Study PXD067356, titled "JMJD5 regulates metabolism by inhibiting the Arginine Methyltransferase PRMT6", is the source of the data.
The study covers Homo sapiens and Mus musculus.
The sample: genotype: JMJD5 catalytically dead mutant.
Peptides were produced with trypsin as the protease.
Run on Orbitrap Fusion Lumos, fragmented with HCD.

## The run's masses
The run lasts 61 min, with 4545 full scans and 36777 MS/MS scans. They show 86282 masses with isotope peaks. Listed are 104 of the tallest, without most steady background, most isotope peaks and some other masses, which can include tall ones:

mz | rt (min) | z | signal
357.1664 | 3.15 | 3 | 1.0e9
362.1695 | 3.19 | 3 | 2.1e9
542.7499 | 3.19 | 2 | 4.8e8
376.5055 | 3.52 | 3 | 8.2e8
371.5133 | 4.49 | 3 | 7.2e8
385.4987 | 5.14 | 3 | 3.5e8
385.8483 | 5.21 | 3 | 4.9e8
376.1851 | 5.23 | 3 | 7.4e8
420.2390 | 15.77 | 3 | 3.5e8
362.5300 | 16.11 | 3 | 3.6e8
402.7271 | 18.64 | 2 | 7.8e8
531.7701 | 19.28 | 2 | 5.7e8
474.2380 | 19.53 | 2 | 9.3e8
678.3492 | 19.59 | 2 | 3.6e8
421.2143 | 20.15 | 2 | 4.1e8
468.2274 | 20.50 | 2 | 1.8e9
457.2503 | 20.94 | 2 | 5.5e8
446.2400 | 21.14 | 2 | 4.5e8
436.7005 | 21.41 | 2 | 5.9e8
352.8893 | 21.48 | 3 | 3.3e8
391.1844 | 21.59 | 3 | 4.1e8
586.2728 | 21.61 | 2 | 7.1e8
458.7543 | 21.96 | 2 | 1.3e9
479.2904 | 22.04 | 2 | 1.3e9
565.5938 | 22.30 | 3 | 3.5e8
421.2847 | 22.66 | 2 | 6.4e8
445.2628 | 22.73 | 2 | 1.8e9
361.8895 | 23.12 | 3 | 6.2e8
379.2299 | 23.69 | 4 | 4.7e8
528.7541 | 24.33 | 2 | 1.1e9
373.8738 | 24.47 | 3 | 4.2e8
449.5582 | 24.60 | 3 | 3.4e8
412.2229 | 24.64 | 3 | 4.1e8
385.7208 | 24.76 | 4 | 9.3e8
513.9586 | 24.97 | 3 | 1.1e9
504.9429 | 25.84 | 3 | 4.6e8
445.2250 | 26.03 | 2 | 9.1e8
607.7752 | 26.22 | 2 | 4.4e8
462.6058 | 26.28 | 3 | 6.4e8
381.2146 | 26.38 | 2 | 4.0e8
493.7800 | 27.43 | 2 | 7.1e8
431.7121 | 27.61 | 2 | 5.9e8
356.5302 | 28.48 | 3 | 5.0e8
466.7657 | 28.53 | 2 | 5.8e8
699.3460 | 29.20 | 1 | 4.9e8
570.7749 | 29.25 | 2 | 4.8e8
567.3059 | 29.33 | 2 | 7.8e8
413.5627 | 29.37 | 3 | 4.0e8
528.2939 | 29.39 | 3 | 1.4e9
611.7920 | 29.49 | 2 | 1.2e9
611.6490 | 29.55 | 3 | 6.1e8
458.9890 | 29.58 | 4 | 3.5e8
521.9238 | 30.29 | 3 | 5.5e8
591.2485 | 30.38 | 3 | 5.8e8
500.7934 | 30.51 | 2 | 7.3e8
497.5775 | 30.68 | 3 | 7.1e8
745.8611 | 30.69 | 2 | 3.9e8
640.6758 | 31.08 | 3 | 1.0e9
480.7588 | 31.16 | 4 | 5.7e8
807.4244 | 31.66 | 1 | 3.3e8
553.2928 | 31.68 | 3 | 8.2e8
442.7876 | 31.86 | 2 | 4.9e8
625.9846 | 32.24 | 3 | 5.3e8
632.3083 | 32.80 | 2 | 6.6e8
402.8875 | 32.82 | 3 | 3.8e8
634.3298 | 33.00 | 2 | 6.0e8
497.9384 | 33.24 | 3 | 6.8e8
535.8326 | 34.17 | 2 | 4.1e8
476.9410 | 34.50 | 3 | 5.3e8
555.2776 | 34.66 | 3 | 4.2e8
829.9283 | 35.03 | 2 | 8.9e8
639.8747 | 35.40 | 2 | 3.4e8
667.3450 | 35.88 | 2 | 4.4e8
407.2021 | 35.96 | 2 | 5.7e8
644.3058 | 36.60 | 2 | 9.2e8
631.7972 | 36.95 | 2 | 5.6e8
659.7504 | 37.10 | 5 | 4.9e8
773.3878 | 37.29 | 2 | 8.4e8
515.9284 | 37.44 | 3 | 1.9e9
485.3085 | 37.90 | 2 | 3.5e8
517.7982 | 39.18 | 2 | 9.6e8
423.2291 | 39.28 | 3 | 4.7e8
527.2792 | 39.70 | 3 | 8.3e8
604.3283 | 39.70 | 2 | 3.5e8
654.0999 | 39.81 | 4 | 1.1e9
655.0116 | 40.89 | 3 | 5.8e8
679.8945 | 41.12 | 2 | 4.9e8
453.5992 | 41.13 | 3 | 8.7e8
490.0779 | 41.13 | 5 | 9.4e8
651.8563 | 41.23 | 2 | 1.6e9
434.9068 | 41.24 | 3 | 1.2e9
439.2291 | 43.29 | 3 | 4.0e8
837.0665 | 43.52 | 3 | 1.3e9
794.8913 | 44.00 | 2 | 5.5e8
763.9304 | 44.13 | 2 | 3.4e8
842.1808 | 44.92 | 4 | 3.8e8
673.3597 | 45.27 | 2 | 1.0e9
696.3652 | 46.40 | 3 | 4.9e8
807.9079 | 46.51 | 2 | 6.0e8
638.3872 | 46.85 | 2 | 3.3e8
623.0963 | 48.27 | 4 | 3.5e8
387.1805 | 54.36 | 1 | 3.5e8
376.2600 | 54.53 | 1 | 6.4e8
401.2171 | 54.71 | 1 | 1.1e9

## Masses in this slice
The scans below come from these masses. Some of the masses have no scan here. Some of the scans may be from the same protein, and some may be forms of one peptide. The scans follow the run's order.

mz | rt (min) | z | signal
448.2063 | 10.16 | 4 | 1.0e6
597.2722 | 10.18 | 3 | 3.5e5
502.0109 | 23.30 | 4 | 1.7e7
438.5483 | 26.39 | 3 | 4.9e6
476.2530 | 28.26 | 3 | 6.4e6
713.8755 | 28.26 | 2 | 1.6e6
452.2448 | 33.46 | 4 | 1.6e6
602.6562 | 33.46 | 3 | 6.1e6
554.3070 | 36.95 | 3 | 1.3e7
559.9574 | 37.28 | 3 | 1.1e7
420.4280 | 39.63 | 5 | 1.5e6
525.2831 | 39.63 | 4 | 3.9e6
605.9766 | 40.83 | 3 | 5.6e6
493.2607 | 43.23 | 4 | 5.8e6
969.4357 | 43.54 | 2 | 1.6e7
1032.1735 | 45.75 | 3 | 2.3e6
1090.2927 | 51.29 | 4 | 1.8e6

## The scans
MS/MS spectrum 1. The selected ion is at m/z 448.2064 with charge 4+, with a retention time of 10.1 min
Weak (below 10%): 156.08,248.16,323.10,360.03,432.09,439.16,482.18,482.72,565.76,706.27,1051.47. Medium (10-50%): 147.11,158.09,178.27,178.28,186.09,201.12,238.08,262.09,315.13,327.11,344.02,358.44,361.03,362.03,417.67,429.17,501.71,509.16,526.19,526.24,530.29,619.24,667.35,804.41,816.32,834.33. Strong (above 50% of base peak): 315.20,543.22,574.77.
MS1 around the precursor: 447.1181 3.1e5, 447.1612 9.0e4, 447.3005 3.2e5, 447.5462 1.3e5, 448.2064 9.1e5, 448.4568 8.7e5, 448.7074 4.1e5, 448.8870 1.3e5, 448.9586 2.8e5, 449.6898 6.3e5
Match: NAENNVPSC[Carbamidomethyl]HHSQPAK
Match confidence: 99%
Alternative assignments: -
Protein: 5'-3' DNA helicase ZGRF1 (ZGRF1, Q86YA3)
Peaks accounted for: 147.11 is y1+ | 158.09 is a2+ | 186.09 is b2+ | 201.12 is y2-NH3+ | 315.13 is b3+ | 315.20 is y3+ | 429.17 is b4+ | 482.18 is int(PSC[Carbamidomethyl]H) | 482.72 is y8++ | 526.19 is b5-NH3+ | 526.24 is y9++ | 530.29 is y5+ | 543.22 is b5+ | 565.76 is y10-H2O++ | 574.77 is y10++ | 619.24 is int(PSC[Carbamidomethyl]HH) | 667.35 is y6+ | 706.27 is int(PSC[Carbamidomethyl]HHS) | 804.41 is y7+ | 1051.47 is y9+

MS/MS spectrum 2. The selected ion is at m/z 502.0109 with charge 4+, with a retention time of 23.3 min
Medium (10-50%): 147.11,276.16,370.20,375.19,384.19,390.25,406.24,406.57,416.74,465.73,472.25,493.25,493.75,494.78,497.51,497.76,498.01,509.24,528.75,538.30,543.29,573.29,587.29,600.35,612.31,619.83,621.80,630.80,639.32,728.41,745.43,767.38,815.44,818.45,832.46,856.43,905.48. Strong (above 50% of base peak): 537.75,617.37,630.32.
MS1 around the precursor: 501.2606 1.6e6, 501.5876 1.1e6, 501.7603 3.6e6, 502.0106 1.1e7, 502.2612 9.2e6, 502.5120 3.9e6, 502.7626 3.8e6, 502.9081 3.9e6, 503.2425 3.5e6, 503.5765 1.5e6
Match: RDSLASHYSGVSQNIRSK
Match confidence: 99%
Alternative assignments: -
Protein: 5'-3' DNA helicase ZGRF1 (ZGRF1, Q86YA3)
Peaks accounted for: 147.11 is y1+ | 375.19 is b7-H2O++ | 384.19 is b7++ | 390.25 is y3+ | 416.74 is y7++ | 465.73 is b8++ | 472.25 is b4+ | 494.78 is y9++ | 497.51 is prec-H2O++++ | 497.76 is prec-NH3++++ | 498.01 is prec-NH3++++ iso1 | 509.24 is b9++ | 528.75 is b10-H2O++ | 537.75 is b10++ | 538.30 is y10++ | 543.29 is b5+ | 587.29 is b11++ | 600.35 is y5-NH3+ | 612.31 is b6-H2O+ | 617.37 is y5+ | 619.83 is y11++ | 621.80 is b12-H2O++ | 630.32 is b6+ | 630.80 is b12++ | 728.41 is y6-NH3+ | 745.43 is y6+ | 767.38 is b7+ | 815.44 is y7-NH3+ | 832.46 is y7+

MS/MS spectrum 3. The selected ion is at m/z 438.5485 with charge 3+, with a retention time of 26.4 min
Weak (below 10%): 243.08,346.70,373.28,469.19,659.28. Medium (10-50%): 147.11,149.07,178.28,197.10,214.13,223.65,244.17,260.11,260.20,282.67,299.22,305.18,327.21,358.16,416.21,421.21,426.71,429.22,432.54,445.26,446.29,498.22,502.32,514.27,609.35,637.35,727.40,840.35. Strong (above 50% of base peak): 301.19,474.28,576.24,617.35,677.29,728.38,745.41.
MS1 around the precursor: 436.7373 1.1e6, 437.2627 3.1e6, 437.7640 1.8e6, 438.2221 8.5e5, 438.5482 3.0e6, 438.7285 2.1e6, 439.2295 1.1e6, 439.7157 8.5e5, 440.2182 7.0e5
Match: GRLFYTC[Carbamidomethyl]DGPK
Match confidence: 99%
Alternative assignments: -
Protein: 5'-3' DNA helicase ZGRF1 (ZGRF1, Q86YA3)
Peaks accounted for: 147.11 is y1+ | 197.10 is b2-NH3+ | 214.13 is b2+ | 244.17 is y2+ | 299.22 is a3+ | 301.19 is y3+ | 327.21 is b3+ | 416.21 is y4+ | 432.54 is prec-H2O+++ | 446.29 is a4+ | 474.28 is b4+ | 498.22 is b8-H2O++ | 576.24 is y5+ | 609.35 is a5+ | 637.35 is b5+ | 659.28 is y6-H2O+ | 677.29 is y6+ | 840.35 is y7+

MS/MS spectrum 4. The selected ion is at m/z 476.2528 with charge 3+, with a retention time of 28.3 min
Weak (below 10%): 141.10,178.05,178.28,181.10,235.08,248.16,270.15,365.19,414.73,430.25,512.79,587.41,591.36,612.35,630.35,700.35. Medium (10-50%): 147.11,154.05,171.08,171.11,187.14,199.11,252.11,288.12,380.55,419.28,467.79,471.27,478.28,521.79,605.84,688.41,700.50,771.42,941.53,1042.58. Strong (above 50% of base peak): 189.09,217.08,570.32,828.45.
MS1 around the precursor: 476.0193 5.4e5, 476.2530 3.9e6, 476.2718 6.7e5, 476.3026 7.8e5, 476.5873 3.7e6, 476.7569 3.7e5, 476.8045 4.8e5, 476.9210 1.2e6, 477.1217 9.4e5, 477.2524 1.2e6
Match: SEAPTIGNARPWK
Match confidence: 99%
Alternative assignments: -
Protein: 5'-3' DNA helicase ZGRF1 (ZGRF1, Q86YA3)
Peaks accounted for: 147.11 is y1+ | 171.11 is int(IG) | 181.10 is int(PT-H2O) | 189.09 is a2+ | 199.11 is int(PT) | 217.08 is b2+ | 270.15 is int(APT) | 288.12 is b3+ | 380.55 is y10+++ | 414.73 is y7++ | 430.25 is y3+ | 471.27 is y8++ | 512.79 is y9-H2O++ | 521.79 is y9++ | 570.32 is y10++ | 605.84 is y11++ | 771.42 is y6+ | 828.45 is y7+ | 941.53 is y8+ | 1042.58 is y9+

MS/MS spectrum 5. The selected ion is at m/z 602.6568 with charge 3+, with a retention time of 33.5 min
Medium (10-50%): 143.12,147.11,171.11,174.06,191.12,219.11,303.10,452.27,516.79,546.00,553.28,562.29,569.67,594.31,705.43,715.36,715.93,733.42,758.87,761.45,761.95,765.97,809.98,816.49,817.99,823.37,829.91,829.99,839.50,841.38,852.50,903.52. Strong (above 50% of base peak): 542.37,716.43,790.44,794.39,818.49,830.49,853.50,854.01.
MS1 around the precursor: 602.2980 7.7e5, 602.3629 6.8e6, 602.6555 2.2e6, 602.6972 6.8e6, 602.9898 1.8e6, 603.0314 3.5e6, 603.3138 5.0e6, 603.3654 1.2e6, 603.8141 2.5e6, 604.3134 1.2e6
Match: SNTHISNSLFYPLGKK
Match confidence: 90%
Alternative assignments: -
Protein: 5'-3' DNA helicase ZGRF1 (ZGRF1, Q86YA3)
Peaks accounted for: 147.11 is y1+ | 542.37 is y5+ | 705.43 is y6+ | 823.37 is b8-H2O+ | 841.38 is b8+ | 852.50 is y7+

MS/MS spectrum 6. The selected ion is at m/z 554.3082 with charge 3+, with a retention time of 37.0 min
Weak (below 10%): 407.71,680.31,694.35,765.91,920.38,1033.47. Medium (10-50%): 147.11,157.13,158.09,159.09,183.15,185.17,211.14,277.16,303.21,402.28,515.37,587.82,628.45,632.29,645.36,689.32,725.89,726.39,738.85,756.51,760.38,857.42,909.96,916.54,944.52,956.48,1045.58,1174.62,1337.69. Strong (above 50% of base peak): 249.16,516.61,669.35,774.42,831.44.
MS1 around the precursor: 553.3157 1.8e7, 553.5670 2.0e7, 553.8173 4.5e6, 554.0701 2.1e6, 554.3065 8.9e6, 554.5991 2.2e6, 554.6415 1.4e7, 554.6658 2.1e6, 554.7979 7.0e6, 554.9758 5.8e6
Match: IPLYEEC[Carbamidomethyl]QLLVRK
Match confidence: 99%
Alternative assignments: -
Protein: 5'-3' DNA helicase ZGRF1 (ZGRF1, Q86YA3)
Peaks accounted for: 147.11 is y1+ | 183.15 is a2+ | 211.14 is b2+ | 249.16 is int(LY-CO) | 277.16 is int(LY) | 303.21 is y2+ | 402.28 is y3+ | 515.37 is y4+ | 516.61 is y12+++ | 587.82 is y9++ | 628.45 is y5+ | 632.29 is int(PLYEE) | 669.35 is y10++ | 725.89 is y11++ | 726.39 is y11++ iso1 | 756.51 is y6+ | 765.91 is y12-NH3++ | 774.42 is y12++ | 916.54 is y7+ | 1033.47 is b8+ | 1045.58 is y8+ | 1174.62 is y9+ | 1337.69 is y10+

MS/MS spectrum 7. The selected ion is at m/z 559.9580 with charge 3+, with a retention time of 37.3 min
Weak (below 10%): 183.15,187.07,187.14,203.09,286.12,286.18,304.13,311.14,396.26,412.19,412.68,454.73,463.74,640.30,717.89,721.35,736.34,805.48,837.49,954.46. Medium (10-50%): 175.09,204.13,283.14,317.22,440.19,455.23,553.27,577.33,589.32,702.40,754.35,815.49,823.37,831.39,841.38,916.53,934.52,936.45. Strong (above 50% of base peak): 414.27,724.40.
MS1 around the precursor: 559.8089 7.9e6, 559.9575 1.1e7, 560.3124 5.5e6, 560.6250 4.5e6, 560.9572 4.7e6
Relative to scan 5, this peptide measures about 128.10 Da lighter. Recurring here: that scan's b8+. Shifted by that mass: that scan's y5+ to 414.27 (y4+ here), y6+ to 577.33 (y5+ here), y7+ to 724.40 (y6+ here).
Match: SNTHISNSLFYPLGK
Match confidence: 99%
Alternative assignments: -
Protein: 5'-3' DNA helicase ZGRF1 (ZGRF1, Q86YA3)
Peaks accounted for: 204.13 is y2+ | 283.14 is int(FY-CO) | 311.14 is int(FY) | 317.22 is y3+ | 396.26 is y4-H2O+ | 412.19 is b8-H2O++ | 412.68 is b8-NH3++ | 414.27 is y4+ | 440.19 is b4+ | 553.27 is b5+ | 577.33 is y5+ | 640.30 is b6+ | 724.40 is y6+ | 736.34 is b7-H2O+ | 754.35 is b7+ | 823.37 is b8-H2O+ | 837.49 is y7+ | 841.38 is b8+ | 936.45 is b9-H2O+ | 954.46 is b9+
Another precursor seems to contribute: AMTILLEEAK [z=2] - 203.09 is b2+ | 304.13 is b3+ | 589.32 is y5+ | 702.40 is y6+ | 815.49 is y7+ | 916.53 is y8+

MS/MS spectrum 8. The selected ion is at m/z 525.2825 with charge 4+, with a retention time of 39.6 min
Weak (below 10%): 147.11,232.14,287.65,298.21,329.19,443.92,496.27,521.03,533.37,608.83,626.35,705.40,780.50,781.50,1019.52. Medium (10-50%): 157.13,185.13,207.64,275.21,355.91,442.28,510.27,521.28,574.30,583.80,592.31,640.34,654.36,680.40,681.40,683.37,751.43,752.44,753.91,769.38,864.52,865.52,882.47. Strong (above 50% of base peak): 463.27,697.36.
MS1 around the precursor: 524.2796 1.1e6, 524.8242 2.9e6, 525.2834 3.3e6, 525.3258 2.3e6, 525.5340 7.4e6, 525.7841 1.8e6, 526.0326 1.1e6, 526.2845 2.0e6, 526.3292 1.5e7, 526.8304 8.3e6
Match: ARTLPDDLHFLNLEGMKK
Match confidence: 99%
Alternative assignments: -
Protein: 5'-3' DNA helicase ZGRF1 (ZGRF1, Q86YA3)
Peaks accounted for: 147.11 is y1+ | 232.14 is y4++ | 275.21 is y2+ | 287.65 is y5-H2O++ | 329.19 is b3+ | 442.28 is b4+ | 443.92 is y11+++ | 463.27 is y4+ | 510.27 is b9++ | 521.03 is prec-NH3++++ | 521.28 is prec-NH3++++ iso1 | 574.30 is y5-H2O+ | 583.80 is b10++ | 592.31 is y5+ | 608.83 is y10++ | 640.34 is b11++ | 654.36 is b6+ | 697.36 is b12++ | 705.40 is y6+ | 753.91 is b13++ | 769.38 is b7+ | 882.47 is b8+ | 1019.52 is b9+

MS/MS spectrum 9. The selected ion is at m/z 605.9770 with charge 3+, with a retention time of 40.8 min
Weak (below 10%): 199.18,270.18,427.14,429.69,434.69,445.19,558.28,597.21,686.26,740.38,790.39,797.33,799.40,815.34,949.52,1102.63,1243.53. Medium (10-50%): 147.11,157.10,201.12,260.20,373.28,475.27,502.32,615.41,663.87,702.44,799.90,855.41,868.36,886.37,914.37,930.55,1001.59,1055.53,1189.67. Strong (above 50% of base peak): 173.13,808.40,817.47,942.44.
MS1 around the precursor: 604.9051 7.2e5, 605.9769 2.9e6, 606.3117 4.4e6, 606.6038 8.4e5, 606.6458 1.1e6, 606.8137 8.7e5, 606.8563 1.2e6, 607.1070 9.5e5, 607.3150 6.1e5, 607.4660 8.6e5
Match: SLC[Carbamidomethyl]EHSTALDSLEILK
Match confidence: 99%
Alternative assignments: -
Protein: 5'-3' DNA helicase ZGRF1 (ZGRF1, Q86YA3)
Peaks accounted for: 147.11 is y1+ | 173.13 is a2+ | 201.12 is b2+ | 260.20 is y2+ | 373.28 is y3+ | 427.14 is int(C[Carbamidomethyl]EH) | 434.69 is b8-H2O++ | 445.19 is int(DSLE) | 502.32 is y4+ | 615.41 is y5+ | 663.87 is y12++ | 702.44 is y6+ | 797.33 is b7-H2O+ | 799.40 is y14-H2O++ | 799.90 is y14-NH3++ | 808.40 is y14++ | 815.34 is b7+ | 817.47 is y7+ | 868.36 is b8-H2O+ | 886.37 is b8+ | 930.55 is y8+ | 1001.59 is y9+ | 1102.63 is y10+ | 1189.67 is y11+

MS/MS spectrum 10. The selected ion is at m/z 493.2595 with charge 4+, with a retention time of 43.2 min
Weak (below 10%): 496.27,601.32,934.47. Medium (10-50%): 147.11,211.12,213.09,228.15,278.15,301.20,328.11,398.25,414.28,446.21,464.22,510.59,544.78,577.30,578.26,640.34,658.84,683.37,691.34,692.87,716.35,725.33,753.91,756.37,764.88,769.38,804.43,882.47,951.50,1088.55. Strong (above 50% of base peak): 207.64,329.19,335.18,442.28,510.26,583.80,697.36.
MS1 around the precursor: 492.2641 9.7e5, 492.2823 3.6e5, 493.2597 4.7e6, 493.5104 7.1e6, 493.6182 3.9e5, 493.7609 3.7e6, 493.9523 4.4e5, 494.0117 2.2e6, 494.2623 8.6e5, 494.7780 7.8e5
Compared with scan 8, the neutral mass is about 128.09 Da lighter. Recurring here: scan 8's b7+, b8+, b9++, b10++, b11++, b12++, b13++ and y1+. Moved by the same mass, divided by the ion's charge: scan 8's y4+ to 335.18 (y3+ here), y5+ to 464.22 (y4+ here), y6+ to 577.30 (y5+ here), y10++ to 544.78 (y9++ here).
Match: ARTLPDDLHFLNLEGMK
Match confidence: 99%
Alternative assignments: -
Protein: 5'-3' DNA helicase ZGRF1 (ZGRF1, Q86YA3)
Peaks accounted for: 147.11 is y1+ | 211.12 is b2-NH3+ | 213.09 is int(PD) | 228.15 is b2+ | 278.15 is y2+ | 301.20 is a3+ | 328.11 is int(PDD) | 329.19 is b3+ | 335.18 is y3+ | 414.28 is a4+ | 442.28 is b4+ | 446.21 is y4-H2O+ | 464.22 is y4+ | 510.26 is b9++ | 544.78 is y9++ | 577.30 is y5+ | 578.26 is int(PDDLH) | 583.80 is b10++ | 601.32 is y10++ | 640.34 is b11++ | 658.84 is y11++ | 691.34 is y6+ | 697.36 is b12++ | 716.35 is y12++ | 725.33 is int(PDDLHF) | 753.91 is b13++ | 756.37 is y13-NH3++ | 764.88 is y13++ | 769.38 is b7+ | 804.43 is y7+ | 882.47 is b8+ | 934.47 is y8-NH3+ | 951.50 is y8+ | 1088.55 is y9+

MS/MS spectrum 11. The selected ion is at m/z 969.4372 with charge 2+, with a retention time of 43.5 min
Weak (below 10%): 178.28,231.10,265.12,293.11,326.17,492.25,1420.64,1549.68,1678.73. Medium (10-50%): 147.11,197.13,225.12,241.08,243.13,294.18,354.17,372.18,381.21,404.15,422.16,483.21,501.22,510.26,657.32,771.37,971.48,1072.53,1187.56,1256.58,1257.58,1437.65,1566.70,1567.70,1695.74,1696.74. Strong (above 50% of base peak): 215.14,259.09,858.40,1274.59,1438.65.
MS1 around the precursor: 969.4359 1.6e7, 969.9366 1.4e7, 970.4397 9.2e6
Match: EIEEYSDTLSNFESFK
Match confidence: 99%
Alternative assignments: -
Protein: 5'-3' DNA helicase ZGRF1 (ZGRF1, Q86YA3)
Peaks accounted for: 147.11 is y1+ | 215.14 is a2+ | 225.12 is b2-H2O+ | 231.10 is int(EE-CO) | 241.08 is int(EE-H2O) | 243.13 is b2+ | 259.09 is int(EE) | 265.12 is int(EY-CO) | 293.11 is int(EY) | 294.18 is y2+ | 354.17 is b3-H2O+ | 372.18 is b3+ | 381.21 is y3+ | 404.15 is int(EEY-H2O) | 422.16 is int(EEY) | 483.21 is b4-H2O+ | 492.25 is y4-H2O+ | 501.22 is b4+ | 510.26 is y4+ | 657.32 is y5+ | 771.37 is y6+ | 858.40 is y7+ | 971.48 is y8+ | 1072.53 is y9+ | 1187.56 is y10+ | 1256.58 is y11-H2O+ | 1257.58 is y11-H2O+ iso1 | 1274.59 is y11+ | 1420.64 is y12-NH3+ | 1437.65 is y12+ | 1438.65 is y12+ iso1 | 1566.70 is y13+ | 1567.70 is y13+ iso1 | 1695.74 is y14+

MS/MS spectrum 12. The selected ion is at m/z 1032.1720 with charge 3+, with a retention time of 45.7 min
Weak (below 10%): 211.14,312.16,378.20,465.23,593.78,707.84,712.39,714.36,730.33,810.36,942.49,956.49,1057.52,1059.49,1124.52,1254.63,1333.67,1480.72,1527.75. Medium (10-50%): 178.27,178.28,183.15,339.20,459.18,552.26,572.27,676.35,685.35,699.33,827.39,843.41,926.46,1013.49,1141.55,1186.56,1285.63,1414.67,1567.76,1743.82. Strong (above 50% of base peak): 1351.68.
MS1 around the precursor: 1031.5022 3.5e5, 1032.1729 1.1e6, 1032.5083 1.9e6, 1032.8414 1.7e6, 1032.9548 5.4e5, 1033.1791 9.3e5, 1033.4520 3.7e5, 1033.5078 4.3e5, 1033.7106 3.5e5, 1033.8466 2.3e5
Match: DSQQILKEDEVELSEPLQSVQFSSSGSK
Match confidence: 99%
Alternative assignments: -
Protein: 5'-3' DNA helicase ZGRF1 (ZGRF1, Q86YA3)
Peaks accounted for: 183.15 is int(PL-CO) | 211.14 is int(PL) | 339.20 is int(PLQ) | 378.20 is y4+ | 459.18 is b4+ | 465.23 is y5+ | 552.26 is y6+ | 572.27 is b5+ | 593.78 is b10++ | 676.35 is y13++ | 685.35 is b6+ | 699.33 is y7+ | 707.84 is b12++ | 810.36 is y8-NH3+ | 827.39 is y8+ | 926.46 is y9+ | 942.49 is b8+ | 1013.49 is y10+ | 1057.52 is b9+ | 1124.52 is y11-NH3+ | 1141.55 is y11+ | 1186.56 is b10+ | 1254.63 is y12+ | 1285.63 is b11+ | 1333.67 is y13-H2O+ | 1351.68 is y13+ | 1414.67 is b12+ | 1480.72 is y14+ | 1527.75 is b13+ | 1567.76 is y15+ | 1743.82 is b15+

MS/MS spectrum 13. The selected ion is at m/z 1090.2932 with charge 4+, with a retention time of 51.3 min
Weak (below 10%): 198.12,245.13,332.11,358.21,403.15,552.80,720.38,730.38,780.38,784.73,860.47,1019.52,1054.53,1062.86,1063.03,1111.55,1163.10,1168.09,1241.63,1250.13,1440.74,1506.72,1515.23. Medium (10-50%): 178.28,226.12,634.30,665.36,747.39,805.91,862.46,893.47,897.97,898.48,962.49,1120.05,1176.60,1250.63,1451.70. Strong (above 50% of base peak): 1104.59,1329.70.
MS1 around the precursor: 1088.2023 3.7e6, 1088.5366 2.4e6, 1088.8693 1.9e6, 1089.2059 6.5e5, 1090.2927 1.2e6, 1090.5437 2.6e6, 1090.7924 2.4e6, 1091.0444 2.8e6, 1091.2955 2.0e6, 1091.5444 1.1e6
Match: GINMNLHIPHIQNQIAENSNLFSEDAQPQPFILGSDLDK
Match confidence: 90%
Alternative assignments: -
Protein: 5'-3' DNA helicase ZGRF1 (ZGRF1, Q86YA3)
Peaks accounted for: 198.12 is int(QP-CO) | 226.12 is int(QP) | 245.13 is int(PF) | 332.11 is int(SED) | 358.21 is int(PFI) | 403.15 is int(SEDA) | 552.80 is y10++ | 634.30 is y6+ | 665.36 is y12++ | 720.38 is y13-H2O++ | 747.39 is y7+ | 780.38 is b7+ | 784.73 is b21+++ | 805.91 is b14++ | 860.47 is y8+ | 862.46 is b15++ | 893.47 is b8+ | 897.97 is b16++ | 898.48 is b16++ iso1 | 962.49 is b17++ | 1019.52 is b18++ | 1054.53 is b19-NH3++ | 1063.03 is b19++ | 1104.59 is y10+ | 1111.55 is b20-NH3++ | 1120.05 is b20++ | 1168.09 is b21-NH3++ | 1176.60 is b21++ | 1250.13 is b22++ | 1250.63 is b22++ iso1 | 1329.70 is y12+ | 1440.74 is y13-NH3+ | 1506.72 is b27-NH3++ | 1515.23 is b27++

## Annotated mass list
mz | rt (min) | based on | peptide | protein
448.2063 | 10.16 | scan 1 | NAENNVPSC[Carbamidomethyl]HHSQPAK | ZGRF1
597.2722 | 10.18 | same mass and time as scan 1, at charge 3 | NAENNVPSC[Carbamidomethyl]HHSQPAK | ZGRF1
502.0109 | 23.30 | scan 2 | RDSLASHYSGVSQNIRSK | ZGRF1
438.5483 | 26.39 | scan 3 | GRLFYTC[Carbamidomethyl]DGPK | ZGRF1
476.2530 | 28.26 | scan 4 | SEAPTIGNARPWK | ZGRF1
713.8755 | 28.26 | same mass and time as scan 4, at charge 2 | SEAPTIGNARPWK | ZGRF1
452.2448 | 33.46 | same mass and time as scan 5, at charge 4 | SNTHISNSLFYPLGKK | ZGRF1
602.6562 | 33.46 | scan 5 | SNTHISNSLFYPLGKK | ZGRF1
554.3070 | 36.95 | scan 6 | IPLYEEC[Carbamidomethyl]QLLVRK | ZGRF1
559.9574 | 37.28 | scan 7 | SNTHISNSLFYPLGK | ZGRF1
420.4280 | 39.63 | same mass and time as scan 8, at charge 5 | ARTLPDDLHFLNLEGMKK | ZGRF1
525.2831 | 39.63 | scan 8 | ARTLPDDLHFLNLEGMKK | ZGRF1
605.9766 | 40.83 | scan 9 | SLC[Carbamidomethyl]EHSTALDSLEILK | ZGRF1
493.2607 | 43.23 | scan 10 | ARTLPDDLHFLNLEGMK | ZGRF1
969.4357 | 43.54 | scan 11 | EIEEYSDTLSNFESFK | ZGRF1
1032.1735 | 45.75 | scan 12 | DSQQILKEDEVELSEPLQSVQFSSSGSK | ZGRF1
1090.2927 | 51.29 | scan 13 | GINMNLHIPHIQNQIAENSNLFSEDAQPQPFILGSDLDK | ZGRF1

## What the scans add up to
- Scans 1, 2, 3, 4, 5, 6, 7, 8, 9, 10, 11, 12 and 13: 13 peptides of 5'-3' DNA helicase ZGRF1 (ZGRF1, Q86YA3). These scans cover residues 235-252, 634-649, 684-722, 756-771, 831-846, 886-913, 1029-1046, 1341-1356, 1368-1378, 1422-1434 and 1678-1690 of its 2104 residues.